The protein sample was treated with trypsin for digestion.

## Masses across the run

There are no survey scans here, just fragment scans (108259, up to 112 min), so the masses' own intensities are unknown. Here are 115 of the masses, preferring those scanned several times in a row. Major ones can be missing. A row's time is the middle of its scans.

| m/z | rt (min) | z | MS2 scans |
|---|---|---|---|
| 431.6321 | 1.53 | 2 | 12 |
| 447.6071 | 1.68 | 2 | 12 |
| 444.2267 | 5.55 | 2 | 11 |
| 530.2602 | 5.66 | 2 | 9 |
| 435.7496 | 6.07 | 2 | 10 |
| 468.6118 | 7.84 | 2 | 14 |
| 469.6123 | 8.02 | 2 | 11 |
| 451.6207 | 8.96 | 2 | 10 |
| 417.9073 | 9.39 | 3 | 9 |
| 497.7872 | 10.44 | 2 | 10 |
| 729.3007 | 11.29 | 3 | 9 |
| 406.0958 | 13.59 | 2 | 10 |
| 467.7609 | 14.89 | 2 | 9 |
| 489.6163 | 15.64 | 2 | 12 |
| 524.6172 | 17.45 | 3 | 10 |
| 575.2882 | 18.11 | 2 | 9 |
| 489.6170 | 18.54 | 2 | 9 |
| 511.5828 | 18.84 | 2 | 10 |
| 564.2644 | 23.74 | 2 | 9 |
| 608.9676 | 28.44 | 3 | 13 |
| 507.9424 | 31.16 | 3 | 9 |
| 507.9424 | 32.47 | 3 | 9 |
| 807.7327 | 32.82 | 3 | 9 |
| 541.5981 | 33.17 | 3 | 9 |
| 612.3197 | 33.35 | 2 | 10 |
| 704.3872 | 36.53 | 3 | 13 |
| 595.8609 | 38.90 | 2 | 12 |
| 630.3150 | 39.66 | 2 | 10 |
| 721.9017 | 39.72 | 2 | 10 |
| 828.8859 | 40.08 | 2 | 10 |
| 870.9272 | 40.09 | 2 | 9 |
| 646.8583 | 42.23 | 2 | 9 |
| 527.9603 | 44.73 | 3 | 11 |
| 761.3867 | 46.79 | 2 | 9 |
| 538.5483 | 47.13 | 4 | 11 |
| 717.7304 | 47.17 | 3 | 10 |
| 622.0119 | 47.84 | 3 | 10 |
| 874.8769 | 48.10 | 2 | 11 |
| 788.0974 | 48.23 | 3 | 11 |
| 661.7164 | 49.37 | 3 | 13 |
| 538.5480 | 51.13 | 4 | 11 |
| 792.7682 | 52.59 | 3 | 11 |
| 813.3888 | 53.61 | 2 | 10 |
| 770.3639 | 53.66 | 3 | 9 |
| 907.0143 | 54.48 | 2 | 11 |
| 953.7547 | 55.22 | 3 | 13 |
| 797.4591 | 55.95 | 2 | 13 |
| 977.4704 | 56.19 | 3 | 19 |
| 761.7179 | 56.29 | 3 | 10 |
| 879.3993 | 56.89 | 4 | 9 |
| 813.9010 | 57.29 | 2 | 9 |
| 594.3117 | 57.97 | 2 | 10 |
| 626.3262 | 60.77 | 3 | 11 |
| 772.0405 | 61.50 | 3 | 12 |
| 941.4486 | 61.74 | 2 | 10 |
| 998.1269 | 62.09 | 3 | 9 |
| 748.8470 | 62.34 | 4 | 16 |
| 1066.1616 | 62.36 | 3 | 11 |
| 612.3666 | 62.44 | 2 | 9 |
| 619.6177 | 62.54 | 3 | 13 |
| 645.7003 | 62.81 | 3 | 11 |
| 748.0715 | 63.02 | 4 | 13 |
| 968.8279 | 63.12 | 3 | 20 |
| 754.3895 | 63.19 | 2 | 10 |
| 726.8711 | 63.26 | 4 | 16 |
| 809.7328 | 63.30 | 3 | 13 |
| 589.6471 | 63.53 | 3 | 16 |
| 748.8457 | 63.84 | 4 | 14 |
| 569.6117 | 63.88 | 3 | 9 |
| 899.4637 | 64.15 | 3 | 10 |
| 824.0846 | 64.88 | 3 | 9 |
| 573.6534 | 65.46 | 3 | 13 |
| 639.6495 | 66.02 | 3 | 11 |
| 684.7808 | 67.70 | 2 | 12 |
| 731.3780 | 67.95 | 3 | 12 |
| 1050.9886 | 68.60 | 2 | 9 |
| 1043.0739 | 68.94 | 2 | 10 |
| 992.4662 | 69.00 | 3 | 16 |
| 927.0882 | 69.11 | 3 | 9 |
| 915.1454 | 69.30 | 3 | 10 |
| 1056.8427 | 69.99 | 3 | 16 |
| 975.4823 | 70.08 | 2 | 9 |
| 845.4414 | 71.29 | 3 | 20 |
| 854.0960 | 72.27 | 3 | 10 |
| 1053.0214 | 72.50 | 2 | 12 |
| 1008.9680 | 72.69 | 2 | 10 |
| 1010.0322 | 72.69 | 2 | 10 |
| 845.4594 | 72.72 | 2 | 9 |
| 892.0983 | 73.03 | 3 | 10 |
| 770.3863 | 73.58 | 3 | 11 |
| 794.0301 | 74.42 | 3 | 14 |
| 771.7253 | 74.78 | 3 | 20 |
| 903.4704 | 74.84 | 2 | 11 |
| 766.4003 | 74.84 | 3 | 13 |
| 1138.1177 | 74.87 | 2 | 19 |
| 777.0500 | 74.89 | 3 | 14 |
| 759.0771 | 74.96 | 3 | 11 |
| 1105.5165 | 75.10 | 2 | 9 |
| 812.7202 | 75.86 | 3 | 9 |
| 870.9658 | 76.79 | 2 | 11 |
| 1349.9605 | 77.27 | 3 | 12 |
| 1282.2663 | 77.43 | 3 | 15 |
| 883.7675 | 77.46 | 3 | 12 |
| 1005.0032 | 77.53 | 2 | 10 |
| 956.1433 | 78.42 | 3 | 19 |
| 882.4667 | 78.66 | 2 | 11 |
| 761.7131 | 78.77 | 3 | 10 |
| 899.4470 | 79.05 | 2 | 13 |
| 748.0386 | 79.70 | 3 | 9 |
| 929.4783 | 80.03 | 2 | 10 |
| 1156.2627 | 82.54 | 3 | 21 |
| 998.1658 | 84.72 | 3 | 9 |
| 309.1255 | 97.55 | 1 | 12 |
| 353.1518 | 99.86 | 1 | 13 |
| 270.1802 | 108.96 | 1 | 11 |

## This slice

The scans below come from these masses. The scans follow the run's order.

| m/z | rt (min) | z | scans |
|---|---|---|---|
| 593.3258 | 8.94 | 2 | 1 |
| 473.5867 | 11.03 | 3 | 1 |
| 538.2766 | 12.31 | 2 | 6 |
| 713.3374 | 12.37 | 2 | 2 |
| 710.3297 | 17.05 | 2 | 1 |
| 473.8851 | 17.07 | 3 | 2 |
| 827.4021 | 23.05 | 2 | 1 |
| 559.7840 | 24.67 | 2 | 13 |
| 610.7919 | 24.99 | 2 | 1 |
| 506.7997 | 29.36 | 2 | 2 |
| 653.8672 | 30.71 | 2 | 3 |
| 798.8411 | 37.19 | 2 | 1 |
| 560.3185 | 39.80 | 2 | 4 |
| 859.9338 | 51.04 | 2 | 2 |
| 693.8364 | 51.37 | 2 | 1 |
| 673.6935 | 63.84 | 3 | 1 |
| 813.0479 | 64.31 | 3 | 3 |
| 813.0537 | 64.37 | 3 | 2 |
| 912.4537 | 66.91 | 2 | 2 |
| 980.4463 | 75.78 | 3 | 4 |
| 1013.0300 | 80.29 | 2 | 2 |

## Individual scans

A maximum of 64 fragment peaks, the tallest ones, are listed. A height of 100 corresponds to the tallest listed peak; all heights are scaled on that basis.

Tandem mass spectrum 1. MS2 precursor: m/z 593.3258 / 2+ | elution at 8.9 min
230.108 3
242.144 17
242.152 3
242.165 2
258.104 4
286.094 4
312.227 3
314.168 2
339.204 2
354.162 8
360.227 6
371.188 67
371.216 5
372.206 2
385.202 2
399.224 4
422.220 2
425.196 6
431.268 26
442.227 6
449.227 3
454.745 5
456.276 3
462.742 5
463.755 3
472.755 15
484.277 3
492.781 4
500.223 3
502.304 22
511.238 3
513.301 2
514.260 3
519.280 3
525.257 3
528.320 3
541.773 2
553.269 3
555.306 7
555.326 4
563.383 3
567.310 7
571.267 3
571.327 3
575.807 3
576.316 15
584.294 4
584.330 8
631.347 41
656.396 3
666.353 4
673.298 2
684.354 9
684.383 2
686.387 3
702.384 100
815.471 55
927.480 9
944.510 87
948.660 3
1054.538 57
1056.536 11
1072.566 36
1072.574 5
Best match: LQELAEAAGKR (prob. 99%)
Labelled peaks:
230.108 3 ?
242.144 17 ?
242.152 3 b2
242.165 2 ?
258.104 4 internal QE
286.094 4 ?
312.227 3 ?
314.168 2 internal ELA
339.204 2 ?
354.162 8 b3-NH3
360.227 6 y3
371.188 67 b3
371.216 5 ?
372.206 2 ?
385.202 2 ?
399.224 4 ?
422.220 2 ?
425.196 6 ?
431.268 26 y4
442.227 6 internal QELA
449.227 3 ?
454.745 5 ?
456.276 3 a4
462.742 5 ?
463.755 3 y9-H2O 2+
472.755 15 y9 2+
484.277 3 b4
492.781 4 ?
500.223 3 ?
502.304 22 y5
511.238 3 ?
513.301 2 ?
514.260 3 ?
519.280 3 ?
525.257 3 ?
528.320 3 ?
541.773 2 ?
553.269 3 ?
555.306 7 b5
555.326 4 ?
563.383 3 ?
567.310 7 ?
571.267 3 ?
571.327 3 ?
575.807 3 ?
576.316 15 ?
584.294 4 ?
584.330 8 precursor-H2O 2+
631.347 41 y6
656.396 3 ?
666.353 4 b6-H2O
673.298 2 ?
684.354 9 b6
684.383 2 y7-H2O
686.387 3 ?
702.384 100 y7
815.471 55 y8
927.480 9 y9-NH3
944.510 87 y9
948.660 3 ?
1054.538 57 y10-H2O
1056.536 11 ?
1072.566 36 ?
1072.574 5 y10

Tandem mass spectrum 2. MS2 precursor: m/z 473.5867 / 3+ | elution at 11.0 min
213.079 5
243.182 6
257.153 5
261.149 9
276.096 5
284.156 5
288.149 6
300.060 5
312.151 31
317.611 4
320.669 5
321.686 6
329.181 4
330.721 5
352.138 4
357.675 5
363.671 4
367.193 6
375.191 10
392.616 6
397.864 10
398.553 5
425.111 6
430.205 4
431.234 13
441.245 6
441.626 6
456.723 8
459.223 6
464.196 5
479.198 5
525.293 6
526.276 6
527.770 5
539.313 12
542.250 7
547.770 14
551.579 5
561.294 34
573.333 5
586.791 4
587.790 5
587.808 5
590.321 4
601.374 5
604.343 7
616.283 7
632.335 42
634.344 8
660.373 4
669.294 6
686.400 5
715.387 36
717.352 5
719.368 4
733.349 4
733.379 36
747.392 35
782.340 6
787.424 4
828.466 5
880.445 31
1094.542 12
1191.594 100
Best match: VKPDVFTAEEKR (prob. 99%)
Labelled peaks:
213.079 5 ?
243.182 6 ?
257.153 5 ?
261.149 9 ?
276.096 5 ?
284.156 5 ?
288.149 6 ?
300.060 5 ?
312.151 31 internal PDV
317.611 4 ?
320.669 5 ?
321.686 6 ?
329.181 4 ?
330.721 5 ?
352.138 4 ?
357.675 5 ?
363.671 4 ?
367.193 6 y6 2+
375.191 10 ?
392.616 6 ?
397.864 10 ?
398.553 5 ?
425.111 6 ?
430.205 4 ?
431.234 13 ?
441.245 6 ?
441.626 6 ?
456.723 8 ?
459.223 6 internal PDVF
464.196 5 ?
479.198 5 ?
525.293 6 ?
526.276 6 ?
527.770 5 ?
539.313 12 b5
542.250 7 ?
547.770 14 y9 2+
551.579 5 ?
561.294 34 y4
573.333 5 ?
586.791 4 ?
587.790 5 y10-NH3 2+
587.808 5 ?
590.321 4 ?
601.374 5 ?
604.343 7 ?
616.283 7 ?
632.335 42 y5
634.344 8 ?
660.373 4 ?
669.294 6 ?
686.400 5 ?
715.387 36 ?
717.352 5 ?
719.368 4 ?
733.349 4 ?
733.379 36 y6
747.392 35 ?
782.340 6 ?
787.424 4 b7
828.466 5 ?
880.445 31 y7
1094.542 12 y9
1191.594 100 y10

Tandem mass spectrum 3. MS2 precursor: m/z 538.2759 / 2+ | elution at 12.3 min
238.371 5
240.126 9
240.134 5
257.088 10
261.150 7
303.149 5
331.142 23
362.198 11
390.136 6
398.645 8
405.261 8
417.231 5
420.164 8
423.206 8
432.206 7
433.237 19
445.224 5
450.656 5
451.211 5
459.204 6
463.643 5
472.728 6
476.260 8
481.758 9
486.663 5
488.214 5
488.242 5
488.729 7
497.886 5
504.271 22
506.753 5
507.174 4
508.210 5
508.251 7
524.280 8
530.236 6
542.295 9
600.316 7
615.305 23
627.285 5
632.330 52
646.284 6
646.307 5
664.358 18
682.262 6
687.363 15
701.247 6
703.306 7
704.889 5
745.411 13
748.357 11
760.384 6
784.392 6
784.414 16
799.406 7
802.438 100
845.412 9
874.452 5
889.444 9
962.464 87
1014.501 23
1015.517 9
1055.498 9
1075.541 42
Best match: LC[Carbamidomethyl]GQLLSER (prob. 95%)
Labelled peaks:
238.371 5 ?
240.126 9 ?
240.134 5 ?
257.088 10 ?
261.150 7 ?
303.149 5 a3
331.142 23 b3
362.198 11 ?
390.136 6 ?
398.645 8 ?
405.261 8 ?
417.231 5 ?
420.164 8 ?
423.206 8 ?
432.206 7 ?
433.237 19 ?
445.224 5 ?
450.656 5 ?
451.211 5 ?
459.204 6 b4
463.643 5 ?
472.728 6 y8-H2O 2+
476.260 8 ?
481.758 9 ?
486.663 5 ?
488.214 5 ?
488.242 5 ?
488.729 7 ?
497.886 5 ?
504.271 22 y4
506.753 5 ?
507.174 4 ?
508.210 5 ?
508.251 7 ?
524.280 8 ?
530.236 6 ?
542.295 9 ?
600.316 7 ?
615.305 23 ?
627.285 5 ?
632.330 52 ?
646.284 6 ?
646.307 5 ?
664.358 18 ?
682.262 6 ?
687.363 15 ?
701.247 6 ?
703.306 7 ?
704.889 5 ?
745.411 13 y6
748.357 11 ?
760.384 6 ?
784.392 6 ?
784.414 16 y7-H2O
799.406 7 ?
802.438 100 y7
845.412 9 ?
874.452 5 ?
889.444 9 ?
962.464 87 y8
1014.501 23 ?
1015.517 9 ?
1055.498 9 ?
1075.541 42 ?

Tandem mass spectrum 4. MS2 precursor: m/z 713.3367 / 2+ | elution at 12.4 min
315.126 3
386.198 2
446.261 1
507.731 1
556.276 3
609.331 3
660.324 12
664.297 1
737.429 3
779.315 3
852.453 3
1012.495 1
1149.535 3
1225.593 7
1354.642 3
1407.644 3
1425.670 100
Best match: AENVC[Carbamidomethyl]DKYGITR (prob. 99%)
Labelled peaks:
315.126 3 b3
386.198 2 ?
446.261 1 y4
507.731 1 ?
556.276 3 y9 2+
609.331 3 y5
660.324 12 ?
664.297 1 ?
737.429 3 y6
779.315 3 ?
852.453 3 y7
1012.495 1 y8
1149.535 3 ?
1225.593 7 y10
1354.642 3 y11
1407.644 3 ?
1425.670 100 precursor

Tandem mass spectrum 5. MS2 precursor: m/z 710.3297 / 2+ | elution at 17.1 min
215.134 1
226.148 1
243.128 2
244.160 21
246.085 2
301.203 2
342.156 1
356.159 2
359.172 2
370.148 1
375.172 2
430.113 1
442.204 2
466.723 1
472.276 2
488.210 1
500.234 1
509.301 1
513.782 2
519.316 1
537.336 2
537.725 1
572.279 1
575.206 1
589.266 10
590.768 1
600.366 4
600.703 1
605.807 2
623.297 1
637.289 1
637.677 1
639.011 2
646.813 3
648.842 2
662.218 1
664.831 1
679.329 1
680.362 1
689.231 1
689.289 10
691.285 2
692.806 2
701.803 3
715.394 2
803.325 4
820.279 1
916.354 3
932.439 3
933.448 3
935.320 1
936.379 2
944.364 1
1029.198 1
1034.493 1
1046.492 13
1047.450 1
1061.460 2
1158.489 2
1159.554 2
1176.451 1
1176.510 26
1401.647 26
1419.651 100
Best match: ELMNGC[Carbamidomethyl]DKLDPK (prob. 99%)
Labelled peaks:
215.134 1 a2
226.148 1 ?
243.128 2 b2
244.160 21 y2
246.085 2 ?
301.203 2 ?
342.156 1 ?
356.159 2 b3-H2O
359.172 2 internal LMN
370.148 1 ?
375.172 2 ?
430.113 1 ?
442.204 2 ?
466.723 1 y8 2+
472.276 2 y4
488.210 1 b4
500.234 1 ?
509.301 1 ?
513.782 2 ?
519.316 1 ?
537.336 2 ?
537.725 1 ?
572.279 1 ?
575.206 1 ?
589.266 10 y10 2+
590.768 1 ?
600.366 4 y5
600.703 1 ?
605.807 2 ?
623.297 1 ?
637.289 1 b11 2+
637.677 1 ?
639.011 2 ?
646.813 3 ?
648.842 2 ?
662.218 1 ?
664.831 1 ?
679.329 1 ?
680.362 1 ?
689.231 1 ?
689.289 10 ?
691.285 2 ?
692.806 2 ?
701.803 3 precursor-NH3 2+
715.394 2 y6
803.325 4 ?
820.279 1 b7
916.354 3 ?
932.439 3 y8
933.448 3 y8 13C
935.320 1 ?
936.379 2 ?
944.364 1 ?
1029.198 1 ?
1034.493 1 ?
1046.492 13 y9
1047.450 1 ?
1061.460 2 b9
1158.489 2 b10-H2O
1159.554 2 ?
1176.451 1 ?
1176.510 26 b10
1401.647 26 ?
1419.651 100 precursor

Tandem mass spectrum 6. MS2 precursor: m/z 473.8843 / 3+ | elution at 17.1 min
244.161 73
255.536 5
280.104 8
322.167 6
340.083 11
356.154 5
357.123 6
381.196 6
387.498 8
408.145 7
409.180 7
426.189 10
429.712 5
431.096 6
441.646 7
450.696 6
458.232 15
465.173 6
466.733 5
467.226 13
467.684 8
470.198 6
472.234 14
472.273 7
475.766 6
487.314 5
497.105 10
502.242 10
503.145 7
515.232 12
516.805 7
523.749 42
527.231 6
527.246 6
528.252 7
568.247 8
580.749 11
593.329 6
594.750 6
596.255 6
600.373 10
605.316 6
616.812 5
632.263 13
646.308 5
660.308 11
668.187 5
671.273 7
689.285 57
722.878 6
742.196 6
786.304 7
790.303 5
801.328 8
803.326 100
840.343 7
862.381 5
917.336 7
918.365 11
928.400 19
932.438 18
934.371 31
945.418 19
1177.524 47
The same neutral mass as scan 5, in a different charge state and at about the same time. The peaks in common include scan 5's y2, y4, y5, y8 and y8 2+.
Best match: ELMNGC[Carbamidomethyl]DKLDPK (prob. 95%)
Labelled peaks:
244.161 73 y2
255.536 5 ?
280.104 8 ?
322.167 6 ?
340.083 11 ?
356.154 5 ?
357.123 6 ?
381.196 6 ?
387.498 8 ?
408.145 7 ?
409.180 7 ?
426.189 10 ?
429.712 5 y7-NH3 2+
431.096 6 ?
441.646 7 ?
450.696 6 ?
458.232 15 ?
465.173 6 ?
466.733 5 y8 2+
467.226 13 ?
467.684 8 ?
470.198 6 b4-H2O
472.234 14 internal DKLD
472.273 7 y4
475.766 6 ?
487.314 5 ?
497.105 10 ?
502.242 10 ?
503.145 7 ?
515.232 12 y9-NH3 2+
516.805 7 ?
523.749 42 y9 2+
527.231 6 b5-H2O
527.246 6 ?
528.252 7 ?
568.247 8 ?
580.749 11 y10-NH3 2+
593.329 6 ?
594.750 6 ?
596.255 6 ?
600.373 10 y5
605.316 6 ?
616.812 5 ?
632.263 13 ?
646.308 5 ?
660.308 11 ?
668.187 5 ?
671.273 7 ?
689.285 57 ?
722.878 6 ?
742.196 6 ?
786.304 7 ?
790.303 5 ?
801.328 8 ?
803.326 100 ?
840.343 7 ?
862.381 5 ?
917.336 7 ?
918.365 11 ?
928.400 19 ?
932.438 18 y8
934.371 31 ?
945.418 19 ?
1177.524 47 y10

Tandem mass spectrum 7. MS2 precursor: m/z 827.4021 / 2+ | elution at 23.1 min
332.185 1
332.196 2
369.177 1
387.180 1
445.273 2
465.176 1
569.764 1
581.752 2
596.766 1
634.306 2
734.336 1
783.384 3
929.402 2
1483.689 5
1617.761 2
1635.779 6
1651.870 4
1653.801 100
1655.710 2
Best match: VATDINEHVDDINKA (prob. 90%)
Labelled peaks:
332.185 1 ?
332.196 2 y3
369.177 1 b4-H2O
387.180 1 b4
445.273 2 y4
465.176 1 ?
569.764 1 ?
581.752 2 ?
596.766 1 b11-NH3 2+
634.306 2 y11 2+
734.336 1 ?
783.384 3 ?
929.402 2 ?
1483.689 5 y13
1617.761 2 ?
1635.779 6 ?
1651.870 4 ?
1653.801 100 precursor
1655.710 2 ?

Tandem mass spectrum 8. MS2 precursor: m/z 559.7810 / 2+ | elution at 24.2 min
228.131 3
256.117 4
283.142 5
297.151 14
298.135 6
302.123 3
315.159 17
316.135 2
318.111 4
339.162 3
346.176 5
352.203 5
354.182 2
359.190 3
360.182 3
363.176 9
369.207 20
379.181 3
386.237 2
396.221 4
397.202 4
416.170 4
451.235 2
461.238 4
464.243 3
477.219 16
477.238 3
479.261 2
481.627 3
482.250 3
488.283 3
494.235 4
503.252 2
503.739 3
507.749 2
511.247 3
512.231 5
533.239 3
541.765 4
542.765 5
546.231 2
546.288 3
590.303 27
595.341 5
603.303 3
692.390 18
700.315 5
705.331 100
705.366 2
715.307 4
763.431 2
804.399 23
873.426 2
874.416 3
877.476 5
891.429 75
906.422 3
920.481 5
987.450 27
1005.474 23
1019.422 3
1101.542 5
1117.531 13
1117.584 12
Best match: LNSVDINGMR (prob. 99%)
Labelled peaks:
228.131 3 b2
256.117 4 ?
283.142 5 ?
297.151 14 b3-H2O
298.135 6 b3-NH3
302.123 3 ?
315.159 17 b3
316.135 2 ?
318.111 4 ?
339.162 3 ?
346.176 5 ?
352.203 5 ?
354.182 2 ?
359.190 3 ?
360.182 3 ?
363.176 9 y3
369.207 20 ?
379.181 3 ?
386.237 2 ?
396.221 4 b4-H2O
397.202 4 b4-NH3
416.170 4 ?
451.235 2 ?
461.238 4 ?
464.243 3 ?
477.219 16 y4
477.238 3 ?
479.261 2 ?
481.627 3 ?
482.250 3 ?
488.283 3 ?
494.235 4 y9-H2O 2+
503.252 2 ?
503.739 3 ?
507.749 2 ?
511.247 3 b5-H2O
512.231 5 b5-NH3
533.239 3 ?
541.765 4 ?
542.765 5 ?
546.231 2 ?
546.288 3 ?
590.303 27 y5
595.341 5 ?
603.303 3 ?
692.390 18 ?
700.315 5 ?
705.331 100 y6
705.366 2 ?
715.307 4 ?
763.431 2 ?
804.399 23 y7
873.426 2 y8-H2O
874.416 3 y8-NH3
877.476 5 ?
891.429 75 y8
906.422 3 ?
920.481 5 ?
987.450 27 y9-H2O
1005.474 23 y9
1019.422 3 ?
1101.542 5 ?
1117.531 13 ?
1117.584 12 ?

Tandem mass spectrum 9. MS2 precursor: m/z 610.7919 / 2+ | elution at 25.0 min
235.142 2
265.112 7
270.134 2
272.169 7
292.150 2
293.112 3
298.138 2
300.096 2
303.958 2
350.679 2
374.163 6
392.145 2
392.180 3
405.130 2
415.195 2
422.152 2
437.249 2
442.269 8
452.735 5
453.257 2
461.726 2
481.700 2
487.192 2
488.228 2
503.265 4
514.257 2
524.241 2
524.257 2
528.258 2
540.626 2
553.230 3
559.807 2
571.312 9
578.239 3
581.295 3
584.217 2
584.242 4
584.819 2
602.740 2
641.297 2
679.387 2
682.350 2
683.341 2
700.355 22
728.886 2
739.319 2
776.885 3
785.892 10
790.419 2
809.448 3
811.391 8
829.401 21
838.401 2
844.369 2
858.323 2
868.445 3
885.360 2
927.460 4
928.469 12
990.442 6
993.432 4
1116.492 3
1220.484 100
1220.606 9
Best match: EYVEEEGLPR (prob. 99%)
Labelled peaks:
235.142 2 ?
265.112 7 a2
270.134 2 ?
272.169 7 y2
292.150 2 ?
293.112 3 b2
298.138 2 ?
300.096 2 ?
303.958 2 ?
350.679 2 y6 2+
374.163 6 b3-H2O
392.145 2 ?
392.180 3 b3
405.130 2 ?
415.195 2 y7 2+
422.152 2 ?
437.249 2 ?
442.269 8 y4
452.735 5 ?
453.257 2 ?
461.726 2 ?
481.700 2 ?
487.192 2 ?
488.228 2 ?
503.265 4 ?
514.257 2 ?
524.241 2 ?
524.257 2 ?
528.258 2 ?
540.626 2 ?
553.230 3 ?
559.807 2 ?
571.312 9 y5
578.239 3 ?
581.295 3 ?
584.217 2 ?
584.242 4 ?
584.819 2 ?
602.740 2 ?
641.297 2 ?
679.387 2 ?
682.350 2 y6-H2O
683.341 2 y6-NH3
700.355 22 y6
728.886 2 ?
739.319 2 ?
776.885 3 ?
785.892 10 ?
790.419 2 ?
809.448 3 ?
811.391 8 y7-H2O
829.401 21 y7
838.401 2 ?
844.369 2 ?
858.323 2 ?
868.445 3 ?
885.360 2 ?
927.460 4 ?
928.469 12 y8
990.442 6 ?
993.432 4 ?
1116.492 3 ?
1220.484 100 ?
1220.606 9 ?

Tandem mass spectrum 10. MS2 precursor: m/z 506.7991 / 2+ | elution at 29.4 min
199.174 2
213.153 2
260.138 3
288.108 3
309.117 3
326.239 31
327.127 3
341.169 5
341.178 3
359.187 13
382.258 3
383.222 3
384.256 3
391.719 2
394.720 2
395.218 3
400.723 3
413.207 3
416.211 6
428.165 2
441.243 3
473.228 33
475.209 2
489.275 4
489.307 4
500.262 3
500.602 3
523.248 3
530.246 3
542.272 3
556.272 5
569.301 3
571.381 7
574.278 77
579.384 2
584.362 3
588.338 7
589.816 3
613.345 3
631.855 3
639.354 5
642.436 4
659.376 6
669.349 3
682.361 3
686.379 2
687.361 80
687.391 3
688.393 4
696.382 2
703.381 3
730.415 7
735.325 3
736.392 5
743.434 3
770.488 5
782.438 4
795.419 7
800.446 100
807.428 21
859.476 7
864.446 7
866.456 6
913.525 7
Best match: VLILTGGPDK (prob. 99%)
Labelled peaks:
199.174 2 ?
213.153 2 b2
260.138 3 ?
288.108 3 ?
309.117 3 ?
326.239 31 b3
327.127 3 internal GGPD
341.169 5 ?
341.178 3 y3-H2O
359.187 13 y3
382.258 3 ?
383.222 3 ?
384.256 3 ?
391.719 2 y8-H2O 2+
394.720 2 ?
395.218 3 ?
400.723 3 y8 2+
413.207 3 ?
416.211 6 y4
428.165 2 ?
441.243 3 ?
473.228 33 y5
475.209 2 ?
489.275 4 ?
489.307 4 ?
500.262 3 ?
500.602 3 ?
523.248 3 ?
530.246 3 ?
542.272 3 ?
556.272 5 y6-H2O
569.301 3 ?
571.381 7 ?
574.278 77 y6
579.384 2 b6-H2O
584.362 3 ?
588.338 7 ?
589.816 3 ?
613.345 3 ?
631.855 3 ?
639.354 5 ?
642.436 4 ?
659.376 6 ?
669.349 3 y7-H2O
682.361 3 ?
686.379 2 ?
687.361 80 y7
687.391 3 ?
688.393 4 ?
696.382 2 ?
703.381 3 ?
730.415 7 ?
735.325 3 ?
736.392 5 ?
743.434 3 ?
770.488 5 ?
782.438 4 y8-H2O
795.419 7 ?
800.446 100 y8
807.428 21 ?
859.476 7 ?
864.446 7 ?
866.456 6 ?
913.525 7 y9

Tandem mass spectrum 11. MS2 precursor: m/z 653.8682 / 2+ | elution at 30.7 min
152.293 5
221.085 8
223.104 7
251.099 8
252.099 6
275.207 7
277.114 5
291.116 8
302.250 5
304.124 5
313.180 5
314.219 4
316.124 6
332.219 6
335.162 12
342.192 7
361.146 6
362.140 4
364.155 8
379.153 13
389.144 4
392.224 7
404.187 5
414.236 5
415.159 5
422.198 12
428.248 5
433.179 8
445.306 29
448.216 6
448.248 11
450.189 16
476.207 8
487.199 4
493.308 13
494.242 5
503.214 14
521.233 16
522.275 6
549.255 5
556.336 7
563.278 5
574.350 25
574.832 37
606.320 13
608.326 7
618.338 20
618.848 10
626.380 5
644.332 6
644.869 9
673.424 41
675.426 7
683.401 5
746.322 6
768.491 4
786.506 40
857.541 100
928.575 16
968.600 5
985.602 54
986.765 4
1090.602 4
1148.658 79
Best match: ASYGAALVELGKK (prob. 99%)
Labelled peaks:
152.293 5 ?
221.085 8 ?
223.104 7 internal SY-CO
251.099 8 internal SY
252.099 6 ?
275.207 7 y2
277.114 5 ?
291.116 8 ?
302.250 5 ?
304.124 5 b3-H2O
313.180 5 ?
314.219 4 y3-H2O
316.124 6 ?
332.219 6 ?
335.162 12 ?
342.192 7 ?
361.146 6 b4-H2O
362.140 4 ?
364.155 8 ?
379.153 13 b4
389.144 4 ?
392.224 7 ?
404.187 5 ?
414.236 5 ?
415.159 5 ?
422.198 12 a5
428.248 5 internal ELGK
433.179 8 ?
445.306 29 y4
448.216 6 ?
448.248 11 ?
450.189 16 b5
476.207 8 ?
487.199 4 ?
493.308 13 y10 2+
494.242 5 ?
503.214 14 b6-H2O
521.233 16 b6
522.275 6 ?
549.255 5 ?
556.336 7 y5-H2O
563.278 5 ?
574.350 25 y5
574.832 37 y11 2+
606.320 13 ?
608.326 7 ?
618.338 20 y12 2+
618.848 10 ?
626.380 5 ?
644.332 6 ?
644.869 9 precursor-H2O 2+
673.424 41 y6
675.426 7 ?
683.401 5 ?
746.322 6 ?
768.491 4 y7-H2O
786.506 40 y7
857.541 100 y8
928.575 16 y9
968.600 5 ?
985.602 54 y10
986.765 4 ?
1090.602 4 ?
1148.658 79 y11

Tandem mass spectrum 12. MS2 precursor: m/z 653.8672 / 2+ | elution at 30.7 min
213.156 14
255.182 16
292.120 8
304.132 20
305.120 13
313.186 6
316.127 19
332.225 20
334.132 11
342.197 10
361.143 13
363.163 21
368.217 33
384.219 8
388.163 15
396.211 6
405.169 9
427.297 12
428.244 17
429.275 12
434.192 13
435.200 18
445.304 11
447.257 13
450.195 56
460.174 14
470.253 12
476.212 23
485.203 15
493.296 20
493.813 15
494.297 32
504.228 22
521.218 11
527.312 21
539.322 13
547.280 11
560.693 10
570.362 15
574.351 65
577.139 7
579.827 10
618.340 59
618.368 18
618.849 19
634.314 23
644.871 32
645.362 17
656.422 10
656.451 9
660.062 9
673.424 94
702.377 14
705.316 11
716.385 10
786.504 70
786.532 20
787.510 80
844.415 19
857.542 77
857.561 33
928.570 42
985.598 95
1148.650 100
Same precursor as scan 11 and at about the same time. Shared peaks include scan 11's y6, y7, y8, y9, y10, y10 2+, y11 and y12 2+.
Best match: ASYGAALVELGKK (prob. 99%)
Labelled peaks:
213.156 14 internal LV
255.182 16 ?
292.120 8 ?
304.132 20 b3-H2O
305.120 13 ?
313.186 6 internal GAAL
316.127 19 ?
332.225 20 y3
334.132 11 ?
342.197 10 internal LVE
361.143 13 b4-H2O
363.163 21 internal YGAA
368.217 33 ?
384.219 8 ?
388.163 15 ?
396.211 6 ?
405.169 9 ?
427.297 12 y4-H2O
428.244 17 internal ELGK
429.275 12 y8 2+
434.192 13 ?
435.200 18 ?
445.304 11 y4
447.257 13 ?
450.195 56 b5
460.174 14 ?
470.253 12 ?
476.212 23 ?
485.203 15 ?
493.296 20 y10 2+
493.813 15 ?
494.297 32 ?
504.228 22 ?
521.218 11 ?
527.312 21 ?
539.322 13 ?
547.280 11 ?
560.693 10 ?
570.362 15 ?
574.351 65 y5
577.139 7 ?
579.827 10 ?
618.340 59 y12 2+
618.368 18 ?
618.849 19 ?
634.314 23 b7
644.871 32 precursor-H2O 2+
645.362 17 precursor-NH3 2+
656.422 10 ?
656.451 9 ?
660.062 9 ?
673.424 94 y6
702.377 14 ?
705.316 11 ?
716.385 10 ?
786.504 70 y7
786.532 20 ?
787.510 80 ?
844.415 19 b9-H2O
857.542 77 y8
857.561 33 ?
928.570 42 y9
985.598 95 y10
1148.650 100 y11

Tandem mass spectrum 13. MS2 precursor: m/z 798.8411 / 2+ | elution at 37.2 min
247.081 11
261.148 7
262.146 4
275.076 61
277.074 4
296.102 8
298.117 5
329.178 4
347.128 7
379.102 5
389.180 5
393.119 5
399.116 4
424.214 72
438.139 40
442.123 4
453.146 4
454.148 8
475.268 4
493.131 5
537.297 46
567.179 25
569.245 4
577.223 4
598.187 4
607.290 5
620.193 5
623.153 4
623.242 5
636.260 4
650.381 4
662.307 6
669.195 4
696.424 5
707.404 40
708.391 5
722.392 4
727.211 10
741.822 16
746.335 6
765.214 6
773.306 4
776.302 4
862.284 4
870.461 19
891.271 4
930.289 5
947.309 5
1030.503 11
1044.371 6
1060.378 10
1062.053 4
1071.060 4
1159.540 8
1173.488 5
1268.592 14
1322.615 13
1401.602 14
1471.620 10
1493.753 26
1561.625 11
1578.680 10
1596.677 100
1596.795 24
Best match: NC[Carbamidomethyl]YEC[Carbamidomethyl]YGIIYNK (prob. 99%)
Labelled peaks:
247.081 11 a2
261.148 7 y2
262.146 4 ?
275.076 61 b2
277.074 4 ?
296.102 8 ?
298.117 5 ?
329.178 4 ?
347.128 7 ?
379.102 5 ?
389.180 5 ?
393.119 5 ?
399.116 4 ?
424.214 72 y3
438.139 40 b3
442.123 4 ?
453.146 4 ?
454.148 8 ?
475.268 4 ?
493.131 5 ?
537.297 46 y4
567.179 25 b4
569.245 4 ?
577.223 4 ?
598.187 4 ?
607.290 5 ?
620.193 5 ?
623.153 4 ?
623.242 5 ?
636.260 4 ?
650.381 4 y5
662.307 6 ?
669.195 4 ?
696.424 5 ?
707.404 40 y6
708.391 5 ?
722.392 4 ?
727.211 10 b5
741.822 16 y11 2+
746.335 6 ?
765.214 6 ?
773.306 4 ?
776.302 4 ?
862.284 4 ?
870.461 19 y7
891.271 4 ?
930.289 5 b7-NH3
947.309 5 b7
1030.503 11 y8
1044.371 6 ?
1060.378 10 b8
1062.053 4 ?
1071.060 4 ?
1159.540 8 y9
1173.488 5 b9
1268.592 14 ?
1322.615 13 y10
1401.602 14 ?
1471.620 10 ?
1493.753 26 ?
1561.625 11 ?
1578.680 10 ?
1596.677 100 precursor
1596.795 24 ?

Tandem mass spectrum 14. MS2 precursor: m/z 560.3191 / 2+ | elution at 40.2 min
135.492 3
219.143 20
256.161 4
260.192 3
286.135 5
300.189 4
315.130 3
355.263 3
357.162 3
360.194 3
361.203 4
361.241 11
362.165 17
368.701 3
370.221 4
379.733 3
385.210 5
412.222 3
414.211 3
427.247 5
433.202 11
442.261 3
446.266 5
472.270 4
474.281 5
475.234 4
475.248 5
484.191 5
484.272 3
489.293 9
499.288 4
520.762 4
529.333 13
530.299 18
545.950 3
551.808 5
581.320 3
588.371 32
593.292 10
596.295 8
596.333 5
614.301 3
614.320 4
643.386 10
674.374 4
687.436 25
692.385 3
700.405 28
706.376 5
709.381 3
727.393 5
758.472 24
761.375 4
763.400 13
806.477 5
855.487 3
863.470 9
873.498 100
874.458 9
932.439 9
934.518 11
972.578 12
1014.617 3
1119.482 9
Best match: FVDAVVQTIK (prob. 99%)
Labelled peaks:
135.492 3 ?
219.143 20 a2
256.161 4 ?
260.192 3 y2
286.135 5 internal VDA
300.189 4 ?
315.130 3 ?
355.263 3 ?
357.162 3 ?
360.194 3 ?
361.203 4 ?
361.241 11 y3
362.165 17 b3
368.701 3 ?
370.221 4 ?
379.733 3 y7 2+
385.210 5 ?
412.222 3 ?
414.211 3 ?
427.247 5 ?
433.202 11 b4
442.261 3 internal VQTI
446.266 5 ?
472.270 4 y4-NH3
474.281 5 ?
475.234 4 ?
475.248 5 ?
484.191 5 ?
484.272 3 ?
489.293 9 y4
499.288 4 ?
520.762 4 ?
529.333 13 ?
530.299 18 ?
545.950 3 ?
551.808 5 precursor-NH3 2+
581.320 3 ?
588.371 32 y5
593.292 10 ?
596.295 8 ?
596.333 5 ?
614.301 3 ?
614.320 4 ?
643.386 10 ?
674.374 4 ?
687.436 25 y6
692.385 3 ?
700.405 28 ?
706.376 5 ?
709.381 3 ?
727.393 5 ?
758.472 24 y7
761.375 4 ?
763.400 13 ?
806.477 5 ?
855.487 3 y8-H2O
863.470 9 ?
873.498 100 y8
874.458 9 ?
932.439 9 ?
934.518 11 ?
972.578 12 y9
1014.617 3 ?
1119.482 9 ?

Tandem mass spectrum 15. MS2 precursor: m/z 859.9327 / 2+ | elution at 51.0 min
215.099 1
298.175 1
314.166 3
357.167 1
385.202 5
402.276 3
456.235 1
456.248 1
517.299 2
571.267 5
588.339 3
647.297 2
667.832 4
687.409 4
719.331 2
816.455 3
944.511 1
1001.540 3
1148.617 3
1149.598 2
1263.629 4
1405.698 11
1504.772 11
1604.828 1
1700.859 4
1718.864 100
Best match: DVVAADFGQEVADKVR (prob. 99%)
Labelled peaks:
215.099 1 b2
298.175 1 ?
314.166 3 b3
357.167 1 ?
385.202 5 b4
402.276 3 y3
456.235 1 ?
456.248 1 b5
517.299 2 y4
571.267 5 b6
588.339 3 y5
647.297 2 ?
667.832 4 y12 2+
687.409 4 y6
719.331 2 ?
816.455 3 y7
944.511 1 y8
1001.540 3 y9
1148.617 3 y10
1149.598 2 ?
1263.629 4 y11
1405.698 11 y13
1504.772 11 y14
1604.828 1 ?
1700.859 4 ?
1718.864 100 precursor

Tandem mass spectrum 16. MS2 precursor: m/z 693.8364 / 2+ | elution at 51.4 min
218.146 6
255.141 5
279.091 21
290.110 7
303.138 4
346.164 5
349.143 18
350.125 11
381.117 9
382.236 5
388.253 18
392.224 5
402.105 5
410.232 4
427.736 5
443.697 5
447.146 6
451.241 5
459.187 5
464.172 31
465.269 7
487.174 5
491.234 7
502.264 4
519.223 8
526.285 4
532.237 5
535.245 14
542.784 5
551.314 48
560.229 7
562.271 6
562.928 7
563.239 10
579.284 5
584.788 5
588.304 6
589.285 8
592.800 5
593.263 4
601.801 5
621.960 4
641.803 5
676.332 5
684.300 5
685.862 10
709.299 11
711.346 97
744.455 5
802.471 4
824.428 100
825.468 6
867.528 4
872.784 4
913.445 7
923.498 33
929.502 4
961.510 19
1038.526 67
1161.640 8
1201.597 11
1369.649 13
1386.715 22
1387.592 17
Best match: NAYDVLC[Carbamidomethyl]YGIAK (prob. 99%)
Labelled peaks:
218.146 6 y2
255.141 5 ?
279.091 21 ?
290.110 7 ?
303.138 4 ?
346.164 5 ?
349.143 18 b3
350.125 11 ?
381.117 9 internal C[Carbamidomethyl]YG
382.236 5 ?
388.253 18 y4
392.224 5 ?
402.105 5 ?
410.232 4 ?
427.736 5 ?
443.697 5 ?
447.146 6 b4-NH3
451.241 5 ?
459.187 5 ?
464.172 31 b4
465.269 7 ?
487.174 5 ?
491.234 7 ?
502.264 4 ?
519.223 8 ?
526.285 4 ?
532.237 5 ?
535.245 14 a5
542.784 5 ?
551.314 48 y5
560.229 7 ?
562.271 6 ?
562.928 7 ?
563.239 10 b5
579.284 5 ?
584.788 5 ?
588.304 6 ?
589.285 8 ?
592.800 5 ?
593.263 4 ?
601.801 5 ?
621.960 4 ?
641.803 5 ?
676.332 5 b6
684.300 5 ?
685.862 10 ?
709.299 11 ?
711.346 97 y6
744.455 5 ?
802.471 4 ?
824.428 100 y7
825.468 6 ?
867.528 4 ?
872.784 4 ?
913.445 7 ?
923.498 33 y8
929.502 4 ?
961.510 19 ?
1038.526 67 y9
1161.640 8 ?
1201.597 11 y10
1369.649 13 ?
1386.715 22 ?
1387.592 17 ?

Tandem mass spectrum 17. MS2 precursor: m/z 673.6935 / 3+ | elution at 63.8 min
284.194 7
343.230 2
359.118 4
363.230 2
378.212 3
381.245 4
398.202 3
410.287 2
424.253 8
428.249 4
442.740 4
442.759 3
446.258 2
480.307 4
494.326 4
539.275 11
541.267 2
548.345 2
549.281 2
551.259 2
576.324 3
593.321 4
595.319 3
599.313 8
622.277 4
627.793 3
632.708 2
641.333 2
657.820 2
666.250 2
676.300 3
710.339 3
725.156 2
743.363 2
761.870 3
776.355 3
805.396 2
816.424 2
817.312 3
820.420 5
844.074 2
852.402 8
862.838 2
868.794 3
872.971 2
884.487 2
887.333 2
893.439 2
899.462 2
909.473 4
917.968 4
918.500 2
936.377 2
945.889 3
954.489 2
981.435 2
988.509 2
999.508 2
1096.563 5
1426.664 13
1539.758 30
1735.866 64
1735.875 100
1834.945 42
Best match: LAVPVINDTPDYKFEIGK (prob. 99%)
Labelled peaks:
284.194 7 b3
343.230 2 ?
359.118 4 ?
363.230 2 b4-H2O
378.212 3 ?
381.245 4 b4
398.202 3 ?
410.287 2 ?
424.253 8 internal PVIN
428.249 4 y4-H2O
442.740 4 y7 2+
442.759 3 ?
446.258 2 y4
480.307 4 b5
494.326 4 ?
539.275 11 internal PVIND
541.267 2 ?
548.345 2 ?
549.281 2 ?
551.259 2 ?
576.324 3 ?
593.321 4 y5
595.319 3 ?
599.313 8 y10 2+
622.277 4 ?
627.793 3 ?
632.708 2 ?
641.333 2 ?
657.820 2 ?
666.250 2 ?
676.300 3 ?
710.339 3 ?
725.156 2 ?
743.363 2 ?
761.870 3 y13-NH3 2+
776.355 3 ?
805.396 2 ?
816.424 2 ?
817.312 3 ?
820.420 5 ?
844.074 2 ?
852.402 8 ?
862.838 2 ?
868.794 3 ?
872.971 2 ?
884.487 2 y7
887.333 2 ?
893.439 2 ?
899.462 2 b16-H2O 2+
909.473 4 y16-NH3 2+
917.968 4 y16 2+
918.500 2 ?
936.377 2 ?
945.889 3 ?
954.489 2 ?
981.435 2 ?
988.509 2 ?
999.508 2 y8
1096.563 5 y9
1426.664 13 y12
1539.758 30 y13
1735.866 64 ?
1735.875 100 y15
1834.945 42 y16

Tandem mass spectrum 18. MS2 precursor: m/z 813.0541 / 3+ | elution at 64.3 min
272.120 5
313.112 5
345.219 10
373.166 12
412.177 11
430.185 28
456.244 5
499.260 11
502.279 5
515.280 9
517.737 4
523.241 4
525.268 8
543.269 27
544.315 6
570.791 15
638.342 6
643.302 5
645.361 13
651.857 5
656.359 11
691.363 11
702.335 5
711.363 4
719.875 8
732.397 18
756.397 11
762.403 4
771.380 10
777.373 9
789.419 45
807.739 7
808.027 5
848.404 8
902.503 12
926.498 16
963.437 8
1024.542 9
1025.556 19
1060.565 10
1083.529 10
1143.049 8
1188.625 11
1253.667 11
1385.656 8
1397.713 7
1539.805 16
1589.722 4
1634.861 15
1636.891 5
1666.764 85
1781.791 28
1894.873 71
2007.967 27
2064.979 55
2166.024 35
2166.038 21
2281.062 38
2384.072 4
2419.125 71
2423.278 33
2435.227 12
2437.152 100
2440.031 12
Best match: GVDTGILDPRDTYADASEWEVK (prob. 99%)
Labelled peaks:
272.120 5 b3
313.112 5 ?
345.219 10 ?
373.166 12 b4
412.177 11 b5-H2O
430.185 28 b5
456.244 5 ?
499.260 11 ?
502.279 5 ?
515.280 9 a6
517.737 4 y9 2+
523.241 4 ?
525.268 8 b6-H2O
543.269 27 b6
544.315 6 ?
570.791 15 ?
638.342 6 b7-H2O
643.302 5 ?
645.361 13 ?
651.857 5 ?
656.359 11 b7
691.363 11 ?
702.335 5 b13 2+
711.363 4 ?
719.875 8 ?
732.397 18 ?
756.397 11 ?
762.403 4 ?
771.380 10 b8
777.373 9 y6
789.419 45 ?
807.739 7 ?
808.027 5 ?
848.404 8 y7
902.503 12 ?
926.498 16 ?
963.437 8 y8
1024.542 9 b10
1025.556 19 ?
1060.565 10 ?
1083.529 10 y19 2+
1143.049 8 ?
1188.625 11 ?
1253.667 11 ?
1385.656 8 b13-H2O
1397.713 7 ?
1539.805 16 ?
1589.722 4 b15
1634.861 15 ?
1636.891 5 ?
1666.764 85 y14
1781.791 28 y15
1894.873 71 y16
2007.967 27 y17
2064.979 55 y18
2166.024 35 ?
2166.038 21 y19
2281.062 38 y20
2384.072 4 ?
2419.125 71 ?
2423.278 33 ?
2435.227 12 ?
2437.152 100 precursor
2440.031 12 ?

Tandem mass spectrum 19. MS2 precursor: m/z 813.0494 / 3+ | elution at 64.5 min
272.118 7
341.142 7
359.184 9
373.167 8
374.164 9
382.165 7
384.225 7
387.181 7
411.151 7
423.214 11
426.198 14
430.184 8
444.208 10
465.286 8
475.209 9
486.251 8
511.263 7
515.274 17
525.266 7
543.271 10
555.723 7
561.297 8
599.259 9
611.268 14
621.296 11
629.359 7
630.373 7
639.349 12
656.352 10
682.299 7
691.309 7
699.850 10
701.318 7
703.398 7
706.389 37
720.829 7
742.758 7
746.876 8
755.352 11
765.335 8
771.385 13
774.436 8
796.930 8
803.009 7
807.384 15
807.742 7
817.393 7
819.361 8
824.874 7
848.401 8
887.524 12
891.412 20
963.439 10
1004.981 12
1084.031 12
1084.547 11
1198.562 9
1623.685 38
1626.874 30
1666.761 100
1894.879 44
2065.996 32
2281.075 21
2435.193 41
The same precursor as scan 18 and at about the same time. Shared peaks include that scan's b6, b7, b8, y7, y8, y14, y16 and y20.
Best match: GVDTGILDPRDTYADASEWEVK (prob. 90%)
Labelled peaks:
272.118 7 b3
341.142 7 ?
359.184 9 ?
373.167 8 b4
374.164 9 ?
382.165 7 ?
384.225 7 ?
387.181 7 ?
411.151 7 ?
423.214 11 ?
426.198 14 ?
430.184 8 b5
444.208 10 ?
465.286 8 ?
475.209 9 ?
486.251 8 ?
511.263 7 ?
515.274 17 ?
525.266 7 b6-H2O
543.271 10 b6
555.723 7 ?
561.297 8 y4
599.259 9 ?
611.268 14 ?
621.296 11 ?
629.359 7 ?
630.373 7 ?
639.349 12 ?
656.352 10 b7
682.299 7 ?
691.309 7 ?
699.850 10 ?
701.318 7 ?
703.398 7 ?
706.389 37 ?
720.829 7 ?
742.758 7 ?
746.876 8 ?
755.352 11 ?
765.335 8 ?
771.385 13 b8
774.436 8 ?
796.930 8 ?
803.009 7 ?
807.384 15 precursor-NH3 3+
807.742 7 ?
817.393 7 ?
819.361 8 ?
824.874 7 y14-H2O 2+
848.401 8 y7
887.524 12 ?
891.412 20 y15 2+
963.439 10 y8
1004.981 12 ?
1084.031 12 ?
1084.547 11 ?
1198.562 9 ?
1623.685 38 ?
1626.874 30 ?
1666.761 100 y14
1894.879 44 y16
2065.996 32 ?
2281.075 21 y20
2435.193 41 ?

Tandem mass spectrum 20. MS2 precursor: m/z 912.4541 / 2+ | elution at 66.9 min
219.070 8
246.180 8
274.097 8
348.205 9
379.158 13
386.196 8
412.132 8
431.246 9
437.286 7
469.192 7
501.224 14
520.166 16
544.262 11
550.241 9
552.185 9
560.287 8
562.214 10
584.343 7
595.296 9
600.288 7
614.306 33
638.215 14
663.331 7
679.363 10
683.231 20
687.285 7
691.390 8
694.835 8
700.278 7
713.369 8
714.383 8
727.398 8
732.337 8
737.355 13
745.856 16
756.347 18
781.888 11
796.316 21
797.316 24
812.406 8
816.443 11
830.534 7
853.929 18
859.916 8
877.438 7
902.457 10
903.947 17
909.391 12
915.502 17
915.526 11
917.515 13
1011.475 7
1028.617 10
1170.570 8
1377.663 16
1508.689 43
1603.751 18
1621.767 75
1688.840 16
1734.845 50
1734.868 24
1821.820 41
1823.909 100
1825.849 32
Best match: MDGTDYIIVKQEDILA (prob. 99%)
Labelled peaks:
219.070 8 ?
246.180 8 ?
274.097 8 ?
348.205 9 ?
379.158 13 ?
386.196 8 ?
412.132 8 ?
431.246 9 y4
437.286 7 ?
469.192 7 ?
501.224 14 internal KQED
520.166 16 b5
544.262 11 ?
550.241 9 ?
552.185 9 ?
560.287 8 y5
562.214 10 ?
584.343 7 ?
595.296 9 ?
600.288 7 ?
614.306 33 ?
638.215 14 ?
663.331 7 ?
679.363 10 ?
683.231 20 b6
687.285 7 ?
691.390 8 ?
694.835 8 ?
700.278 7 ?
713.369 8 ?
714.383 8 ?
727.398 8 ?
732.337 8 ?
737.355 13 ?
745.856 16 b13-H2O 2+
756.347 18 ?
781.888 11 ?
796.316 21 b7
797.316 24 ?
812.406 8 ?
816.443 11 y7
830.534 7 ?
853.929 18 ?
859.916 8 ?
877.438 7 ?
902.457 10 ?
903.947 17 precursor-NH3 2+
909.391 12 b8
915.502 17 ?
915.526 11 y8
917.515 13 ?
1011.475 7 ?
1028.617 10 y9
1170.570 8 ?
1377.663 16 ?
1508.689 43 b13
1603.751 18 b14-H2O
1621.767 75 b14
1688.840 16 ?
1734.845 50 ?
1734.868 24 b15
1821.820 41 ?
1823.909 100 precursor
1825.849 32 ?

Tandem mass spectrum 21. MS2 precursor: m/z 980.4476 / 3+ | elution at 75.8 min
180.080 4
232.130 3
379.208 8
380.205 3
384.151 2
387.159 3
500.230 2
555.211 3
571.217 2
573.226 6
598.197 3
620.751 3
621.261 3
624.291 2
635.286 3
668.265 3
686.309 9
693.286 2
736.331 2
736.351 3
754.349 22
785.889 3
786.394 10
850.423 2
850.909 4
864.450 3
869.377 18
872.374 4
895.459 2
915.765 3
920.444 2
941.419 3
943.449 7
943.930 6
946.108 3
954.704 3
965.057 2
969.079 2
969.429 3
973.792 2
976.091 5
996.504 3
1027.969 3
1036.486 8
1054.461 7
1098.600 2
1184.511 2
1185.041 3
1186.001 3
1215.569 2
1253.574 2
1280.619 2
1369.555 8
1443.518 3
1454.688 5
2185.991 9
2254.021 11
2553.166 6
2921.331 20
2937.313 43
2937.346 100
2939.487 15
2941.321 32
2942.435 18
Best match: EAWDALTDAQKELVEGENADPDYFGR (prob. 90%)
Labelled peaks:
180.080 4 ?
232.130 3 ?
379.208 8 y3
380.205 3 ?
384.151 2 ?
387.159 3 ?
500.230 2 ?
555.211 3 b5-H2O
571.217 2 ?
573.226 6 b5
598.197 3 ?
620.751 3 ?
621.261 3 ?
624.291 2 ?
635.286 3 ?
668.265 3 ?
686.309 9 b6
693.286 2 ?
736.331 2 ?
736.351 3 b13 2+
754.349 22 y6
785.889 3 b14 2+
786.394 10 ?
850.423 2 b15 2+
850.909 4 ?
864.450 3 ?
869.377 18 y7
872.374 4 ?
895.459 2 ?
915.765 3 ?
920.444 2 ?
941.419 3 ?
943.449 7 b17 2+
943.930 6 ?
946.108 3 ?
954.704 3 ?
965.057 2 ?
969.079 2 ?
969.429 3 ?
973.792 2 ?
976.091 5 ?
996.504 3 ?
1027.969 3 ?
1036.486 8 ?
1054.461 7 y9
1098.600 2 ?
1184.511 2 ?
1185.041 3 ?
1186.001 3 ?
1215.569 2 ?
1253.574 2 ?
1280.619 2 ?
1369.555 8 y12
1443.518 3 ?
1454.688 5 b13-NH3
2185.991 9 b20
2254.021 11 y20
2553.166 6 y23
2921.331 20 ?
2937.313 43 ?
2937.346 100 ?
2939.487 15 ?
2941.321 32 ?
2942.435 18 ?

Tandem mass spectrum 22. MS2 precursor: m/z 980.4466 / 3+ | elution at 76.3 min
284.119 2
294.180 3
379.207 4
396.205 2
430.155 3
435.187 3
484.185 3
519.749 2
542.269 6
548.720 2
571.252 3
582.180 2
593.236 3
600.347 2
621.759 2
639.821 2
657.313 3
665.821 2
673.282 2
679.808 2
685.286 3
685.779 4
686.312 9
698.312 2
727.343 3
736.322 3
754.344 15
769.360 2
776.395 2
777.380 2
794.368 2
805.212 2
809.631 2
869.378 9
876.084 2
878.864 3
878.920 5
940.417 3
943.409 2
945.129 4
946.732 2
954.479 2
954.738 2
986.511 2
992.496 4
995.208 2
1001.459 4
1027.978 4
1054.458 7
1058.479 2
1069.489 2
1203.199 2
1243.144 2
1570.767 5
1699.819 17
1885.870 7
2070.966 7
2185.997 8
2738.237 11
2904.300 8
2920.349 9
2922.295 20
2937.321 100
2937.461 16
The same precursor as scan 21. Recurring here: that scan's b6, b20, y3, y6, y7 and y9.
Best match: EAWDALTDAQKELVEGENADPDYFGR (prob. 90%)
Labelled peaks:
284.119 2 ?
294.180 3 ?
379.207 4 y3
396.205 2 ?
430.155 3 internal EGEN
435.187 3 y7 2+
484.185 3 b4-H2O
519.749 2 ?
542.269 6 y4
548.720 2 ?
571.252 3 ?
582.180 2 ?
593.236 3 ?
600.347 2 ?
621.759 2 ?
639.821 2 ?
657.313 3 ?
665.821 2 ?
673.282 2 ?
679.808 2 b12 2+
685.286 3 y12 2+
685.779 4 ?
686.312 9 b6
698.312 2 ?
727.343 3 b13-H2O 2+
736.322 3 ?
754.344 15 y6
769.360 2 b7-H2O
776.395 2 ?
777.380 2 b14-NH3 2+
794.368 2 ?
805.212 2 ?
809.631 2 ?
869.378 9 y7
876.084 2 ?
878.864 3 ?
878.920 5 b16 2+
940.417 3 y8
943.409 2 ?
945.129 4 ?
946.732 2 ?
954.479 2 ?
954.738 2 ?
986.511 2 ?
992.496 4 ?
995.208 2 ?
1001.459 4 ?
1027.978 4 ?
1054.458 7 y9
1058.479 2 ?
1069.489 2 ?
1203.199 2 ?
1243.144 2 ?
1570.767 5 b14
1699.819 17 b15
1885.870 7 b17
2070.966 7 b19
2185.997 8 b20
2738.237 11 ?
2904.300 8 ?
2920.349 9 ?
2922.295 20 ?
2937.321 100 ?
2937.461 16 ?

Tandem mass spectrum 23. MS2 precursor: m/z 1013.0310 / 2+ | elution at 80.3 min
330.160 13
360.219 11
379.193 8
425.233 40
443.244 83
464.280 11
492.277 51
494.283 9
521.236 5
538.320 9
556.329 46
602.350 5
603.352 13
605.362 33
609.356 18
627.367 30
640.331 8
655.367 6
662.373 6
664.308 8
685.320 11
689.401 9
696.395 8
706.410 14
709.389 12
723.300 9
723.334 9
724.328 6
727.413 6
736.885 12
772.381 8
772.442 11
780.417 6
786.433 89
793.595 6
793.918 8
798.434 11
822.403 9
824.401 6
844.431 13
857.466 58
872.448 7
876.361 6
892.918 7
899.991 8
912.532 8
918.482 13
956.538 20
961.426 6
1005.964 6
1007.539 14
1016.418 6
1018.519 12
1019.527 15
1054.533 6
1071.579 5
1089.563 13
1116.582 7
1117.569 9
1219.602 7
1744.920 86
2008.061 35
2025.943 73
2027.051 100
Best match: [Gln->pyro-Glu]-QAVPLLTTEAPVVGTGMETK (prob. 90%)
Labelled peaks:
330.160 13 ?
360.219 11 ?
379.193 8 b4
425.233 40 ?
443.244 83 ?
464.280 11 ?
492.277 51 b5
494.283 9 ?
521.236 5 ?
538.320 9 ?
556.329 46 ?
602.350 5 ?
603.352 13 ?
605.362 33 b6
609.356 18 ?
627.367 30 ?
640.331 8 ?
655.367 6 ?
662.373 6 ?
664.308 8 ?
685.320 11 ?
689.401 9 ?
696.395 8 ?
706.410 14 b7
709.389 12 ?
723.300 9 ?
723.334 9 y7
724.328 6 ?
727.413 6 ?
736.885 12 ?
772.381 8 ?
772.442 11 ?
780.417 6 ?
786.433 89 ?
793.595 6 ?
793.918 8 ?
798.434 11 ?
822.403 9 y8
824.401 6 ?
844.431 13 ?
857.466 58 ?
872.448 7 y17 2+
876.361 6 ?
892.918 7 ?
899.991 8 ?
912.532 8 ?
918.482 13 b9-H2O
956.538 20 ?
961.426 6 ?
1005.964 6 ?
1007.539 14 b10
1016.418 6 ?
1018.519 12 y10
1019.527 15 y10 13C
1054.533 6 ?
1071.579 5 ?
1089.563 13 y11
1116.582 7 ?
1117.569 9 ?
1219.602 7 ?
1744.920 86 ?
2008.061 35 ?
2025.943 73 ?
2027.051 100 ?

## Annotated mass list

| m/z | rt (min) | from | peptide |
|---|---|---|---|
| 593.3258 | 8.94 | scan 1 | LQELAEAAGKR |
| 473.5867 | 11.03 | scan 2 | VKPDVFTAEEKR |
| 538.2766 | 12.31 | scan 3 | LC[Carbamidomethyl]GQLLSER |
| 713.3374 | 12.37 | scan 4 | AENVC[Carbamidomethyl]DKYGITR |
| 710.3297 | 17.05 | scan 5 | ELMNGC[Carbamidomethyl]DKLDPK |
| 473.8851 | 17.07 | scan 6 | ELMNGC[Carbamidomethyl]DKLDPK |
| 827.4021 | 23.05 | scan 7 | VATDINEHVDDINKA |
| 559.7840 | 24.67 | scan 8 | LNSVDINGMR |
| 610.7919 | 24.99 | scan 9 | EYVEEEGLPR |
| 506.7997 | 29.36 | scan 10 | VLILTGGPDK |
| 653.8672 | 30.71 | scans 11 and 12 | ASYGAALVELGKK |
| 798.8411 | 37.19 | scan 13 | NC[Carbamidomethyl]YEC[Carbamidomethyl]YGIIYNK |
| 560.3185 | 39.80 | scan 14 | FVDAVVQTIK |
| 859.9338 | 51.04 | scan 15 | DVVAADFGQEVADKVR |
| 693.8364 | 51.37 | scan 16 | NAYDVLC[Carbamidomethyl]YGIAK |
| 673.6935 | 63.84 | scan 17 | LAVPVINDTPDYKFEIGK |
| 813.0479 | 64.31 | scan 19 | GVDTGILDPRDTYADASEWEVK |
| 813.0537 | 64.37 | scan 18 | GVDTGILDPRDTYADASEWEVK |
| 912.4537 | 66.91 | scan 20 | MDGTDYIIVKQEDILA |
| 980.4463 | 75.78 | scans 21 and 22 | EAWDALTDAQKELVEGENADPDYFGR |
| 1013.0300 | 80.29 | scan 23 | [Gln->pyro-Glu]-QAVPLLTTEAPVVGTGMETK |